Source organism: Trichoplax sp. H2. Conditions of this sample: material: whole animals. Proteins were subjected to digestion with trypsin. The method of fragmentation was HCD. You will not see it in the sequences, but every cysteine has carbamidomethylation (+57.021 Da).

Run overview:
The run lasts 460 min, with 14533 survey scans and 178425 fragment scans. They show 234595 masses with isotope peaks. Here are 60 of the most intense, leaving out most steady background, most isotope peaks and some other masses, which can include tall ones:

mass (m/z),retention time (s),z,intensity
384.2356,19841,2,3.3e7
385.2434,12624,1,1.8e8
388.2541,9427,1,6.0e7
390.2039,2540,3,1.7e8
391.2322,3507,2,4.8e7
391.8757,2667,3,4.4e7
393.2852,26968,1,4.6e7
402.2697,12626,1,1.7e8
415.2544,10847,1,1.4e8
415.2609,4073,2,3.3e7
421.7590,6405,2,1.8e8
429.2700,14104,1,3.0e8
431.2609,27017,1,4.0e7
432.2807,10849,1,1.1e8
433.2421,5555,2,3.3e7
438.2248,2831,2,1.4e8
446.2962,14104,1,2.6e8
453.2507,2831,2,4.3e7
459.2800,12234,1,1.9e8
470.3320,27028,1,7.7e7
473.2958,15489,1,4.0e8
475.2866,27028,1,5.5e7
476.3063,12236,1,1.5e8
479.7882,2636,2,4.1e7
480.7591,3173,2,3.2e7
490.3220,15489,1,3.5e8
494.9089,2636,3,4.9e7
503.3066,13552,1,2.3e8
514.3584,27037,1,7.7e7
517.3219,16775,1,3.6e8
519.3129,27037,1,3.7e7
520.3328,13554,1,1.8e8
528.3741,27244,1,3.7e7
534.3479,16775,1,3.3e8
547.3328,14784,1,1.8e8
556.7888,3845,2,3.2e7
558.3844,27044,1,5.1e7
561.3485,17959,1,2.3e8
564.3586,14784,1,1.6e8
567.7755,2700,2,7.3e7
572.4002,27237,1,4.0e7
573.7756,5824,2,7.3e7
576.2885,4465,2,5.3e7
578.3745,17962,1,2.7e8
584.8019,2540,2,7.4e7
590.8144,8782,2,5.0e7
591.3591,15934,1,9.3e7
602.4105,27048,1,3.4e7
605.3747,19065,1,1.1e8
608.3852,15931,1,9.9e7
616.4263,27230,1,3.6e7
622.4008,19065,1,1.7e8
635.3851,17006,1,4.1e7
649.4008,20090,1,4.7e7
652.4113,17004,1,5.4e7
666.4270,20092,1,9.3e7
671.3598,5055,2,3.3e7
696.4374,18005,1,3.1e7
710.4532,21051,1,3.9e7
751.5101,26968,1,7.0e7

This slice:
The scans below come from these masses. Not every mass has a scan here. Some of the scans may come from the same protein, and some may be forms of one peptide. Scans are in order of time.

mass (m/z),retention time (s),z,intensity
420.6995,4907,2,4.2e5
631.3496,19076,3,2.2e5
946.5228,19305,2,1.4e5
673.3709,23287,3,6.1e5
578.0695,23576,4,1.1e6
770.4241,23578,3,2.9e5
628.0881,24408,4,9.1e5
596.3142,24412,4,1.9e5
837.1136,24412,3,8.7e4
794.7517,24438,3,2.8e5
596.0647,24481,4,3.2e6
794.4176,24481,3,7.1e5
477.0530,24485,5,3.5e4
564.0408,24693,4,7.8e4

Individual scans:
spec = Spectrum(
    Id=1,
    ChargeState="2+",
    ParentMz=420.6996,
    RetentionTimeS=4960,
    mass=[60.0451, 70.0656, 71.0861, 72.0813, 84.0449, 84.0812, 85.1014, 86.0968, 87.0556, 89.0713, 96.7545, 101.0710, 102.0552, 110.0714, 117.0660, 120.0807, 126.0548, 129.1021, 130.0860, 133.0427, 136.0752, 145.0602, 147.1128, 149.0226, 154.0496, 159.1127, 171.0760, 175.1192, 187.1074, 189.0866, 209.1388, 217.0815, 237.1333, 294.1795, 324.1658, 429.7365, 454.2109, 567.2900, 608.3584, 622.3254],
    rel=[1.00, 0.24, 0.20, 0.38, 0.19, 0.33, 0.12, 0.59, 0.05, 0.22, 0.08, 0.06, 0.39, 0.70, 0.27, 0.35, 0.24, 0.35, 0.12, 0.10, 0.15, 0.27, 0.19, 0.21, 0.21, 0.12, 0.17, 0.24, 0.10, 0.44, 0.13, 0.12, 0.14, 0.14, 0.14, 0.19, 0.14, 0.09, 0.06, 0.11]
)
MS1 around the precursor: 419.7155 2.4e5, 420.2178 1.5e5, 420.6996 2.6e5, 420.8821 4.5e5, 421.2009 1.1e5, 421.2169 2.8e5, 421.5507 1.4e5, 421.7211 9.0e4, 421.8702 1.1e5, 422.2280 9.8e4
Identified fragments:
- 60.0451: a1
- 86.0968: Imm-L/I
- 102.0552: Imm-E
- 129.1021: y1-H2O
- 120.0807: Imm-F
- 84.0812: Imm-K-NH3
- 145.0602: b2
- 117.0660: a2
- 147.1128: y1
- 84.0449: Imm-E-H2O
- 294.1795: y2
- 454.2109: y3
- 130.0860: y1-NH3
- 133.0427: Imm-C(cam)
- 567.2900: y4
Plausible peptides:
1. SGELCFK	99%
Source protein: Luciferin 4-monooxygenase (TRIADDRAFT_56199, B3RXG4, Trichoplax adhaerens)

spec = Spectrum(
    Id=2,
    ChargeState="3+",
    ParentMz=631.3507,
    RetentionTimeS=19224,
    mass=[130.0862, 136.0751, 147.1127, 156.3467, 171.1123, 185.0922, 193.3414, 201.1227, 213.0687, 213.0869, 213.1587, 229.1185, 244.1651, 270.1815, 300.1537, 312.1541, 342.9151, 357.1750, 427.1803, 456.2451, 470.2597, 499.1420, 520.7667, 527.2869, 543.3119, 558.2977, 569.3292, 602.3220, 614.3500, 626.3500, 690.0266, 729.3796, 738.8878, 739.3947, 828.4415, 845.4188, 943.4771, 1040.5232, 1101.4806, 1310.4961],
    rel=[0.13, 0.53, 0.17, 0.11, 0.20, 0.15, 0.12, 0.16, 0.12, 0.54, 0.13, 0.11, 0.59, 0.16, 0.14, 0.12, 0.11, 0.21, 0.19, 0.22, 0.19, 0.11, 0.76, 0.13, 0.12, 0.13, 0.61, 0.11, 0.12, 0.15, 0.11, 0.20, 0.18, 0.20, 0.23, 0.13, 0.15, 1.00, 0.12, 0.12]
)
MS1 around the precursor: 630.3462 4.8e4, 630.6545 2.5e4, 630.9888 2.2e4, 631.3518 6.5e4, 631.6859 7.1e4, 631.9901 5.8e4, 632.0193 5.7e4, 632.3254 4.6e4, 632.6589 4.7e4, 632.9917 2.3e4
Identified fragments:
- 1040.5232: y10
- 520.7667: y10^2
- 569.3292: b6
- 244.1651: y2
- 213.0869: int(PD)
- 828.4415: y8
- 357.1750: int(ADVA)
- 729.3796: y7
- 171.1123: int(VA)
- 470.2597: b5
- 427.1803: int(PDVD)
- 147.1127: y1
- 270.1815: int(VAV)
- 185.0922: int(PD-CO)
- 943.4771: y9
- 300.1537: b3
- 213.1587: int(VI)
- 130.0862: y1-NH3
- 543.3119: y5
- 312.1541: int(PDV)
- 614.3500: y6
Plausible peptides:
1. IADVAVIGIPDVDAGELPK	99%
Source protein: Luciferin 4-monooxygenase (TRIADDRAFT_56199, B3RXG4, Trichoplax adhaerens)

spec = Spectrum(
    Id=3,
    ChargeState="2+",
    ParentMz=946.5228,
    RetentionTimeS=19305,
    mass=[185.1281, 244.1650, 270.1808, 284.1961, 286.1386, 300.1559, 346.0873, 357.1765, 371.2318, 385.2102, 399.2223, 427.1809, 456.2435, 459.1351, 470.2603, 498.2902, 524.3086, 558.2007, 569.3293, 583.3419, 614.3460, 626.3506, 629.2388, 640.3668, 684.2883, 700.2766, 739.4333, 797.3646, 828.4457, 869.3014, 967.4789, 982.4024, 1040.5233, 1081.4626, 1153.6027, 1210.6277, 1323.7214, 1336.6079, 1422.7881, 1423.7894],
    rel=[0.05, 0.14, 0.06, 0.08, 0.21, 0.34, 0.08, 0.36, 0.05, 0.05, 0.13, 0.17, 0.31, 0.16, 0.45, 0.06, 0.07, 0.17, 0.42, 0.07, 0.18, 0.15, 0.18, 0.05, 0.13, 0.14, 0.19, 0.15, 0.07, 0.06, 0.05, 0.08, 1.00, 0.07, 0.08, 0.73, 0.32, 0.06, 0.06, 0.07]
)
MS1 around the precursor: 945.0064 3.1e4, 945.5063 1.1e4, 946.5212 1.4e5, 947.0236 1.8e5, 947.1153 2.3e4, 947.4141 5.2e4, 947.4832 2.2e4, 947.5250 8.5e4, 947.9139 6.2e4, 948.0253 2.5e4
The same neutral mass as scan 2, in a different charge state. Shared peaks include that scan's b3, b5, b6, y2, y6, y8 and y10.
Identified fragments:
- 1040.5233: y10
- 1210.6277: y12
- 470.2603: b5
- 569.3293: b6
- 357.1765: int(ADVA)
- 300.1559: b3
- 1323.7214: y13
- 286.1386: int(ADV)
- 739.4333: b8
- 614.3460: y6
- 427.1809: int(PDVD)
- 244.1650: y2
- 399.2223: b4
- 284.1961: int(AVI)
- 1153.6027: y11
- 1423.7894: y14 M+1
- 828.4457: y8
- 1422.7881: y14
- 270.1808: int(VAV)
- 385.2102: int(DVAV)
- 185.1281: b2
Plausible peptides:
1. IADVAVIGIPDVDAGELPK	99%
Source protein: Luciferin 4-monooxygenase (TRIADDRAFT_56199, B3RXG4, Trichoplax adhaerens)

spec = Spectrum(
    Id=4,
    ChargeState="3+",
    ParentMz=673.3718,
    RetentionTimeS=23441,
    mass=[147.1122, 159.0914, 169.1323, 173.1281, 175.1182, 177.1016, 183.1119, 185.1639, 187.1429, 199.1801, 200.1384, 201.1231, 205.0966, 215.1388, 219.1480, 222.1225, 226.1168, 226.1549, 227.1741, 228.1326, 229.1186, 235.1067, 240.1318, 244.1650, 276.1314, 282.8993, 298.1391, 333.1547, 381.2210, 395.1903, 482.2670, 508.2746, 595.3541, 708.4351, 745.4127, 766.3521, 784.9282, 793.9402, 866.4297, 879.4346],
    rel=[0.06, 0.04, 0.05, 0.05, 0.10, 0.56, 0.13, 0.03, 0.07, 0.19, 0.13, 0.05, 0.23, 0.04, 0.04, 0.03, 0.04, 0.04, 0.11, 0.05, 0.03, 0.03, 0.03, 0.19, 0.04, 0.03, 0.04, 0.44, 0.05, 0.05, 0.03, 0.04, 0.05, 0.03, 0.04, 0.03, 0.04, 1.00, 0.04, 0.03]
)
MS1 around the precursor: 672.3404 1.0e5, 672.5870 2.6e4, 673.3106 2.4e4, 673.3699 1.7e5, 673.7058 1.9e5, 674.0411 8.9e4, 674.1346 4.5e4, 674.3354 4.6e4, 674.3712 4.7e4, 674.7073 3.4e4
Identified fragments:
- 793.9402: y14^2
- 177.1016: a2
- 333.1547: b3
- 205.0966: b2
- 244.1650: y2
- 199.1801: int(LL-CO)
- 200.1384: int(QV-CO)
- 227.1741: int(LL)
- 187.1429: int(LT-CO)
- 147.1122: y1
- 595.3541: y5
- 395.1903: int(PPAE)
- 228.1326: int(QV)
- 381.2210: y3
- 784.9282: y14-H2O^2
- 226.1549: y2-H2O
- 276.1314: int(FQ)
- 745.4127: y13^2
- 508.2746: int(PPAEL)
- 215.1388: int(LT)
- 298.1391: int(PAE)
- 708.4351: y6
- 482.2670: y4
Plausible peptides:
1. GFQVPPAELEELLLTHPK	99%
Source protein: Luciferin 4-monooxygenase (TRIADDRAFT_56199, B3RXG4, Trichoplax adhaerens)

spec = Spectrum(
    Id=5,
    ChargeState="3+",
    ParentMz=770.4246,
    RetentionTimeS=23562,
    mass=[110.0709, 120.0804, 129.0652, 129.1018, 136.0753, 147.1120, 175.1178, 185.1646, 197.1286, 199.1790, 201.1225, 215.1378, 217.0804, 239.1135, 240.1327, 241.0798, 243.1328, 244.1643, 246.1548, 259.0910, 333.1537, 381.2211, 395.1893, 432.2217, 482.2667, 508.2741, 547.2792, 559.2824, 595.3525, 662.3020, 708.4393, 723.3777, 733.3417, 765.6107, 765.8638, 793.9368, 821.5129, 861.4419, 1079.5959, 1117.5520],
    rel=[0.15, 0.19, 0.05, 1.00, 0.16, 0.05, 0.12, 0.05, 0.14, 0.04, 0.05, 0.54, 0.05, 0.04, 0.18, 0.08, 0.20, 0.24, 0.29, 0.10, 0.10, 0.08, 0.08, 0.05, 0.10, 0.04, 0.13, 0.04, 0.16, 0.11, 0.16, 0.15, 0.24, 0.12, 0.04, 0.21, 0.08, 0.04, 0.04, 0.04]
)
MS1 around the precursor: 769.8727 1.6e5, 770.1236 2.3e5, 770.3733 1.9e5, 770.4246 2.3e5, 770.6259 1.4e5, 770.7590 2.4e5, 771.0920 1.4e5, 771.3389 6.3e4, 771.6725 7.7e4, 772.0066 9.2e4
Relative to scan 4, this peptide measures about 291.16 Da heavier. Shared peaks include that scan's y1, y2, y3, y4, y5, y6 and y14^2.
Identified fragments:
- 129.1018: y1-H2O
- 244.1643: y2
- 793.9368: y14^2
- 120.0804: Imm-F
- 708.4393: y6
- 136.0753: Imm-Y
- 595.3525: y5
- 110.0709: Imm-H
- 723.3777: b6
- 482.2667: y4
- 333.1537: int(GFQ)
- 395.1893: int(PPAE)
- 381.2211: y3
- 821.5129: y7
- 432.2217: int(GFQV)
- 147.1120: y1
- 559.2824: b10^2
- 508.2741: int(PPAEL)
- 1117.5520: b10
- 1079.5959: y9
Plausible peptides:
1. YKGFQVPPAELEELLLTHPK	99%
Source protein: Luciferin 4-monooxygenase (TRIADDRAFT_56199, B3RXG4, Trichoplax adhaerens)

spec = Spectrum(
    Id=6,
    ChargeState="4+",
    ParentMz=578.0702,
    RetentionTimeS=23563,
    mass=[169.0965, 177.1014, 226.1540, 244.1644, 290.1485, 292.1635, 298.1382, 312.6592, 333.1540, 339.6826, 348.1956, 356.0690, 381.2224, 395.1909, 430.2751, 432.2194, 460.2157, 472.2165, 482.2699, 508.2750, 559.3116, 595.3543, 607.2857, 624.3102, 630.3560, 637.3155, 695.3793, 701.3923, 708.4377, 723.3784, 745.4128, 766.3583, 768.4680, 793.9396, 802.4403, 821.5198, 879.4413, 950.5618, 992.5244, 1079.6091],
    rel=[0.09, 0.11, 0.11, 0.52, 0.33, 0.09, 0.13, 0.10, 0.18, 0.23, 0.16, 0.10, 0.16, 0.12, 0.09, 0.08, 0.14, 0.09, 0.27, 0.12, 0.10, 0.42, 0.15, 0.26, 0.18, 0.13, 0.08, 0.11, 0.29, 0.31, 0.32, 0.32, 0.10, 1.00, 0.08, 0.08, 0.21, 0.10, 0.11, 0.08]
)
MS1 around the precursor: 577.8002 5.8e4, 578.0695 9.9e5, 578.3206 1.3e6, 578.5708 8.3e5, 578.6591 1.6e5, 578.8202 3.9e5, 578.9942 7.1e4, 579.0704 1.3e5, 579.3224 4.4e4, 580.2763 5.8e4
The same neutral mass as scan 5, in a different charge state and at about the same time. The peaks in common include that scan's y2, y3, y4, y5, y6, y7, y9 and y14^2.
Identified fragments:
- 793.9396: y14^2
- 244.1644: y2
- 595.3543: y5
- 745.4128: y13^2
- 723.3784: b6
- 708.4377: y6
- 482.2699: y4
- 624.3102: b5
- 333.1540: int(GFQ)
- 381.2224: y3
- 607.2857: b5-NH3
- 298.1382: int(PAE)
- 637.3155: int(PPAELE)
- 508.2750: int(PPAEL)
- 395.1909: int(PPAE)
- 226.1540: y2-H2O
- 312.6592: b5^2
- 950.5618: y8
- 292.1635: b2
- 169.0965: int(PA)
- 821.5198: y7
- 432.2194: int(GFQV)
- 1079.6091: y9
- 695.3793: a6
Plausible peptides:
1. YKGFQVPPAELEELLLTHPK	99%
Source protein: Luciferin 4-monooxygenase (TRIADDRAFT_56199, B3RXG4, Trichoplax adhaerens)

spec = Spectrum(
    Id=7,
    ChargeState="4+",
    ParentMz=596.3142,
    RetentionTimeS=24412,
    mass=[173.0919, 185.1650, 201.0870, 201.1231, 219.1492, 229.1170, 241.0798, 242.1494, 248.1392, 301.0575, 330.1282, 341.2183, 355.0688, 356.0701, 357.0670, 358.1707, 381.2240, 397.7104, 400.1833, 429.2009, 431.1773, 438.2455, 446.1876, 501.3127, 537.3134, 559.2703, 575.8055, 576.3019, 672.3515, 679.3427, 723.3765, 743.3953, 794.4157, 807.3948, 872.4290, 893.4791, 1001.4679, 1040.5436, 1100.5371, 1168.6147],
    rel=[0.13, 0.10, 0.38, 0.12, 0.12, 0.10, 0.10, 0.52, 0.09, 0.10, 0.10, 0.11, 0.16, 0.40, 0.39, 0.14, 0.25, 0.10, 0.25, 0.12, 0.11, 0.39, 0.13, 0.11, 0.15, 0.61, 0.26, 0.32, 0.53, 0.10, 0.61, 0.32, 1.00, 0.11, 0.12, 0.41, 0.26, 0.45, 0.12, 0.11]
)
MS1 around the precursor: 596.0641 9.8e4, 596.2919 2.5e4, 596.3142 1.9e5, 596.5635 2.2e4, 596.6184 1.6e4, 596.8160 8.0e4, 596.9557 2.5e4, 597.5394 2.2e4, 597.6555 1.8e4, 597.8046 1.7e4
Identified fragments:
- 794.4157: y8
- 723.3765: y7
- 559.2703: b5
- 672.3515: b6
- 242.1494: int(IQ)
- 1040.5436: y10
- 893.4791: y9
- 438.2455: y4
- 201.0870: int(AE)
- 576.3019: y11-NH3^2
- 743.3953: b7
- 575.8055: y11-H2O^2
- 1001.4679: b9
- 381.2240: y3
- 537.3134: y5
- 173.0919: int(AE-CO)
- 446.1876: b4
- 201.1231: int(DL-CO)
- 872.4290: b8
- 1100.5371: b10
- 1168.6147: y11
- 341.2183: int(VIQ)
- 431.1773: int(SDDL)
- 229.1170: int(DL)
- 397.7104: y8^2
- 330.1282: int(AEE)
Plausible peptides:
1. KSDDLIAEEVIQFVAGEVGPHK with an M+1 precursor	99%
Source protein: Luciferin 4-monooxygenase (TRIADDRAFT_56199, B3RXG4, Trichoplax adhaerens)

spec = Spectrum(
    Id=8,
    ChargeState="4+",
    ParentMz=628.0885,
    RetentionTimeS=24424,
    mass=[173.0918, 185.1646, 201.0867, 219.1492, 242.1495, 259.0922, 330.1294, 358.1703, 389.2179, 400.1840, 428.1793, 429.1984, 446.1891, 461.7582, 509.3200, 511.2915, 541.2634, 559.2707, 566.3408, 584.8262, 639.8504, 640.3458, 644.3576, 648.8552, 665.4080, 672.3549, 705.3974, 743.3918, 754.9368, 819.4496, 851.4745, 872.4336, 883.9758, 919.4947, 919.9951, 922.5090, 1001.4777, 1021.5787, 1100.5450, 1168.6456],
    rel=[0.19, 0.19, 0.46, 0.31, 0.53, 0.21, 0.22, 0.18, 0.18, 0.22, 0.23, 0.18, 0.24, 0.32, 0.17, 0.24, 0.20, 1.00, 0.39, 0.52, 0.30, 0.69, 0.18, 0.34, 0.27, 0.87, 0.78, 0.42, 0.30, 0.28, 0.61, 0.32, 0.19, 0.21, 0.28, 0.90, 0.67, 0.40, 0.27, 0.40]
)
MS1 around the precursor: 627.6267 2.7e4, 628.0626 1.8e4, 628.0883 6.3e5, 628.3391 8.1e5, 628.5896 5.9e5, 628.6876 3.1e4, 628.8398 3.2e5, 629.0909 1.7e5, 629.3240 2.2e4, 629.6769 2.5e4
Identified fragments:
- 559.2707: b5
- 922.5090: y9
- 672.3549: b6
- 705.3974: y13^2
- 640.3458: y12-NH3^2
- 1001.4777: b9
- 851.4745: y8
- 242.1495: int(IQ)
- 584.8262: y11^2
- 201.0867: int(AE)
- 743.3918: b7
- 1168.6456: y11
- 1021.5787: y10
- 566.3408: y5
- 648.8552: y12^2
- 461.7582: y9^2
- 872.4336: b8
- 754.9368: y14^2
- 639.8504: y12-H2O^2
- 819.4496: y15^2
- 919.9951: y17^2 M+1
- 1100.5450: b10
- 665.4080: y6
- 511.2915: y10^2
- 446.1891: b4
- 428.1793: b4-H2O
- 330.1294: int(AEE)
- 259.0922: int(EE)
- 919.4947: y17^2
- 541.2634: b5-H2O
- 173.0918: int(AE-CO)
- 883.9758: y16^2
- 389.2179: y7-NH3^2
- 429.1984: int(AEEV)
- 644.3576: a6
- 509.3200: y4
Plausible peptides:
1. KSDDLIAEEVIQFVAGEVGPHKK	99%
Source protein: Luciferin 4-monooxygenase (TRIADDRAFT_56199, B3RXG4, Trichoplax adhaerens)

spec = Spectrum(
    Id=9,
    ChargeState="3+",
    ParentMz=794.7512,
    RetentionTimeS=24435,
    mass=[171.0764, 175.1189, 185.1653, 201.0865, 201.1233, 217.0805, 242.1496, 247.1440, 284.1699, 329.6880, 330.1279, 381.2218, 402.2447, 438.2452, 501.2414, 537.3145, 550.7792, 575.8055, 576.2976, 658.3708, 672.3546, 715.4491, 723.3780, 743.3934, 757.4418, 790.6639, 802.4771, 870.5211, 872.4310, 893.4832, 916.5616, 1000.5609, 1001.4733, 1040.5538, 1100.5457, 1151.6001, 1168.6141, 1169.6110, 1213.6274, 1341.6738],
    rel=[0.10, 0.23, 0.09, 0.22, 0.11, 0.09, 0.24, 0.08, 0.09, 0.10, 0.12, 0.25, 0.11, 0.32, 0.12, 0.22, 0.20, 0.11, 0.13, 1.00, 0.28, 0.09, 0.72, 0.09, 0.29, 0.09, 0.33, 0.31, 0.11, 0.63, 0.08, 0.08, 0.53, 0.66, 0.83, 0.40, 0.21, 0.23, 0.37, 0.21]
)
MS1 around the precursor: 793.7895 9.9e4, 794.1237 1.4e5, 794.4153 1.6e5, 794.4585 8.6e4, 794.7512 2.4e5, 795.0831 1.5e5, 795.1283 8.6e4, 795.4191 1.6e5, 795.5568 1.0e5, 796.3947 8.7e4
Identified fragments:
- 1100.5457: b10
- 723.3780: y7
- 1040.5538: y10
- 893.4832: y9
- 1001.4733: b9
- 1213.6274: b11
- 438.2452: y4
- 672.3546: b6
- 381.2218: y3
- 242.1496: int(IQ)
- 1169.6110: y11 M+1
- 201.0865: int(AE)
- 537.3145: y5
- 1168.6141: y11
- 1341.6738: b12
- 550.7792: b10^2
- 576.2976: y11-NH3^2
- 330.1279: int(AEE)
- 501.2414: b9^2
- 872.4310: b8
- 575.8055: y11-H2O^2
- 284.1699: y2
- 743.3934: b7
- 247.1440: int(FV)
Plausible peptides:
1. KSDDLIAEEVIQFVAGEVGPHK with an M+1 precursor	99%
Source protein: Luciferin 4-monooxygenase (TRIADDRAFT_56199, B3RXG4, Trichoplax adhaerens)

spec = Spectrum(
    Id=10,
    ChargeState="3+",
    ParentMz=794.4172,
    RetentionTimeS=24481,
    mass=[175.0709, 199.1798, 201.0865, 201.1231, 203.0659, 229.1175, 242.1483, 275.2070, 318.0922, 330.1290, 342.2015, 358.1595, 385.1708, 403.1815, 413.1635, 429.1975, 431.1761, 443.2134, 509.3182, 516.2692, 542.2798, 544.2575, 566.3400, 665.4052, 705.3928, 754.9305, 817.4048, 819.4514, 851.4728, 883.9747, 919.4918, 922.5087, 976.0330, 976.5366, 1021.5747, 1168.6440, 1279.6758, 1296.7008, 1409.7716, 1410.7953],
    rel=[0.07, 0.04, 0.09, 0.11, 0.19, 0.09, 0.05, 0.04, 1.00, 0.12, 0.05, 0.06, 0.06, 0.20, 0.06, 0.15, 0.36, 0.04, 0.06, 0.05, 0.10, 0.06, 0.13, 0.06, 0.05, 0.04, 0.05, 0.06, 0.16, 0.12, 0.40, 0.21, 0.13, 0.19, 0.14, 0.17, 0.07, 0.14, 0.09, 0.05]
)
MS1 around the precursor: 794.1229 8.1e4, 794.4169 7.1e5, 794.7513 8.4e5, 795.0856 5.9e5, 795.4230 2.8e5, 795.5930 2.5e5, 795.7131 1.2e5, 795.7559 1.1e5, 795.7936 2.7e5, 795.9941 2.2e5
Against scan 8, the neutral mass is about 128.10 Da lighter. Shared peaks include that scan's y9, y10, y11, y13^2, y14^2, y15^2, y16^2 and y17^2. Moved by the same mass: scan 8's b4 to 318.0922 (b3 here), b5 to 431.1761 (b4 here), b6 to 544.2575 (b5 here).
Identified fragments:
- 318.0922: b3
- 919.4918: y17^2
- 431.1761: b4
- 922.5087: y9
- 403.1815: a4
- 203.0659: b2
- 976.5366: y18^2 M+1
- 1168.6440: y11
- 851.4728: y8
- 429.1975: int(AEEV)
- 1296.7008: y12
- 1021.5747: y10
- 976.0330: y18^2
- 566.3400: y5
- 883.9747: y16^2
- 330.1290: int(AEE)
- 201.1231: int(DL-CO)
- 201.0865: int(AE)
- 229.1175: int(DL)
- 1279.6758: y12-NH3
- 175.0709: a2
- 544.2575: b5
- 665.4052: y6
- 819.4514: y15^2
- 509.3182: y4
- 413.1635: b4-H2O
- 358.1595: int(EEV)
- 705.3928: y13^2
- 242.1483: int(IQ)
- 342.2015: int(DLI)
- 275.2070: y2
- 754.9305: y14^2
- 443.2134: int(IAEE)
Plausible peptides:
1. SDDLIAEEVIQFVAGEVGPHKK	99%
Source protein: Luciferin 4-monooxygenase (TRIADDRAFT_56199, B3RXG4, Trichoplax adhaerens)

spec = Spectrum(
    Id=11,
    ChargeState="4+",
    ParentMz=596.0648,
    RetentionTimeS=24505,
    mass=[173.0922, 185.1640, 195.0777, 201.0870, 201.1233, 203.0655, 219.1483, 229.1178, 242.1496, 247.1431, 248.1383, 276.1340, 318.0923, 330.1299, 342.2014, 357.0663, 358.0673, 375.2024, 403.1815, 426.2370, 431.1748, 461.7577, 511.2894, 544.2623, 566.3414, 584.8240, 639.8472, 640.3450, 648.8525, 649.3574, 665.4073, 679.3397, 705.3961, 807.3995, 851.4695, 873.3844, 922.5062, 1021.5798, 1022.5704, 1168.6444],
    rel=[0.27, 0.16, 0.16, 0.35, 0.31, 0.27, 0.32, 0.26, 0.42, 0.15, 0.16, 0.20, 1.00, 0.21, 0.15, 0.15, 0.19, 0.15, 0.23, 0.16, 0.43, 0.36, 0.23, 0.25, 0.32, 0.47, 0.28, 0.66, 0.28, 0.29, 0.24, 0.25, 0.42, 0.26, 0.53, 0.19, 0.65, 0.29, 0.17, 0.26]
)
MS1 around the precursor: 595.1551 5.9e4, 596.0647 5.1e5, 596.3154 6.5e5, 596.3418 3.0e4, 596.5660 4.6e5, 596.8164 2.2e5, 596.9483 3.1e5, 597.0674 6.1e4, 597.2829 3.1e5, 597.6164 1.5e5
Same neutral mass as scan 10, in a different charge state and at about the same time. Recurring here: scan 10's b5, y5, y6, y8, y9, y10, y11 and y13^2.
Identified fragments:
- 318.0923: b3
- 640.3450: y12-NH3^2
- 922.5062: y9
- 851.4695: y8
- 584.8240: y11^2
- 431.1748: b4
- 705.3961: y13^2
- 242.1496: int(IQ)
- 461.7577: y9^2
- 201.0870: int(AE)
- 219.1483: int(FV-CO)
- 566.3414: y5
- 201.1233: int(DL-CO)
- 1021.5798: y10
- 649.3574: y12^2 M+1
- 648.8525: y12^2
- 639.8472: y12-H2O^2
- 203.0655: b2
- 173.0922: int(AE-CO)
- 229.1178: int(DL)
- 1168.6444: y11
- 544.2623: b5
- 665.4073: y6
- 511.2894: y10^2
- 403.1815: a4
- 330.1299: int(AEE)
- 276.1340: int(QF)
- 873.3844: b8
- 248.1383: int(QF-CO)
- 426.2370: y8^2
- 342.2014: int(DLI)
- 375.2024: int(QFV)
- 247.1431: int(FV)
Plausible peptides:
1. SDDLIAEEVIQFVAGEVGPHKK	99%
Source protein: Luciferin 4-monooxygenase (TRIADDRAFT_56199, B3RXG4, Trichoplax adhaerens)

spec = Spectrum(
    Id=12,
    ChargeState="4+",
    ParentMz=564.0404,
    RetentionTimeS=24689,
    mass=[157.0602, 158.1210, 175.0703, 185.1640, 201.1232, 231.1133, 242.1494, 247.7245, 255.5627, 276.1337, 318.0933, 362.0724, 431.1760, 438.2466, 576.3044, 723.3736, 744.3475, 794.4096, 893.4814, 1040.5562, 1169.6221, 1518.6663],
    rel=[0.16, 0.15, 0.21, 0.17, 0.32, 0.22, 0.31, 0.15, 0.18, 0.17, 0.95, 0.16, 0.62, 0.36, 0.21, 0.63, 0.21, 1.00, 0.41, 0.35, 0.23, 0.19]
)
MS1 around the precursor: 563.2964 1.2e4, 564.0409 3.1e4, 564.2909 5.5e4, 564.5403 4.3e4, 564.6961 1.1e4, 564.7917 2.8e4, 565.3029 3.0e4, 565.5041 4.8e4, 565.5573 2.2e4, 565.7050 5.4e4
Compared with scan 10, this peptide measures about 128.10 Da lighter. Shared peaks include that scan's b3 and b4. Shifted by that mass: scan 10's y5 to 438.2466 (y4 here), y8 to 723.3736 (y7 here), y9 to 794.4096 (y8 here), y10 to 893.4814 (y9 here), y11 to 1040.5562 (y10 here).
Identified fragments:
- 794.4096: y8
- 318.0933: b3
- 723.3736: y7
- 431.1760: b4
- 893.4814: y9
- 438.2466: y4
- 1040.5562: y10
- 242.1494: int(IQ)
- 744.3475: b7
- 576.3044: y11-NH3^2
- 175.0703: a2
- 276.1337: int(QF)
Plausible peptides:
1. SDDLIAEEVIQFVAGEVGPHK	90%
Source protein: Luciferin 4-monooxygenase (TRIADDRAFT_56199, B3RXG4, Trichoplax adhaerens)

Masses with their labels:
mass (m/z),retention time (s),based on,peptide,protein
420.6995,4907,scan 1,SGELCFK,Luciferin 4-monooxygenase (B3RXG4)
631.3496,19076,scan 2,IADVAVIGIPDVDAGELPK,Luciferin 4-monooxygenase (B3RXG4)
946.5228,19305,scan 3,IADVAVIGIPDVDAGELPK,Luciferin 4-monooxygenase (B3RXG4)
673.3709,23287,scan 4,GFQVPPAELEELLLTHPK,Luciferin 4-monooxygenase (B3RXG4)
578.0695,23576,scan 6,YKGFQVPPAELEELLLTHPK,Luciferin 4-monooxygenase (B3RXG4)
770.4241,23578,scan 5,YKGFQVPPAELEELLLTHPK,Luciferin 4-monooxygenase (B3RXG4)
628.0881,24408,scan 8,KSDDLIAEEVIQFVAGEVGPHKK,Luciferin 4-monooxygenase (B3RXG4)
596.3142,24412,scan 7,KSDDLIAEEVIQFVAGEVGPHK with an M+1 precursor,Luciferin 4-monooxygenase (B3RXG4)
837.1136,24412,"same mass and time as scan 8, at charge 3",KSDDLIAEEVIQFVAGEVGPHKK,Luciferin 4-monooxygenase (B3RXG4)
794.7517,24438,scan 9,KSDDLIAEEVIQFVAGEVGPHK with an M+1 precursor,Luciferin 4-monooxygenase (B3RXG4)
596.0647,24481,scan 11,SDDLIAEEVIQFVAGEVGPHKK,Luciferin 4-monooxygenase (B3RXG4)
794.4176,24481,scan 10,SDDLIAEEVIQFVAGEVGPHKK,Luciferin 4-monooxygenase (B3RXG4)
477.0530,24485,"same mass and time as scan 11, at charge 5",SDDLIAEEVIQFVAGEVGPHKK,Luciferin 4-monooxygenase (B3RXG4)
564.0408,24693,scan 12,SDDLIAEEVIQFVAGEVGPHK,Luciferin 4-monooxygenase (B3RXG4)

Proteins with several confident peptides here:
- Scans 1, 2, 3, 4, 5, 6, 7, 8, 9, 10, 11 and 12: 8 peptides of Luciferin 4-monooxygenase (TRIADDRAFT_56199, B3RXG4, Trichoplax adhaerens). These scans cover residues 336-342, 393-431 and 437-459 of its 499 residues.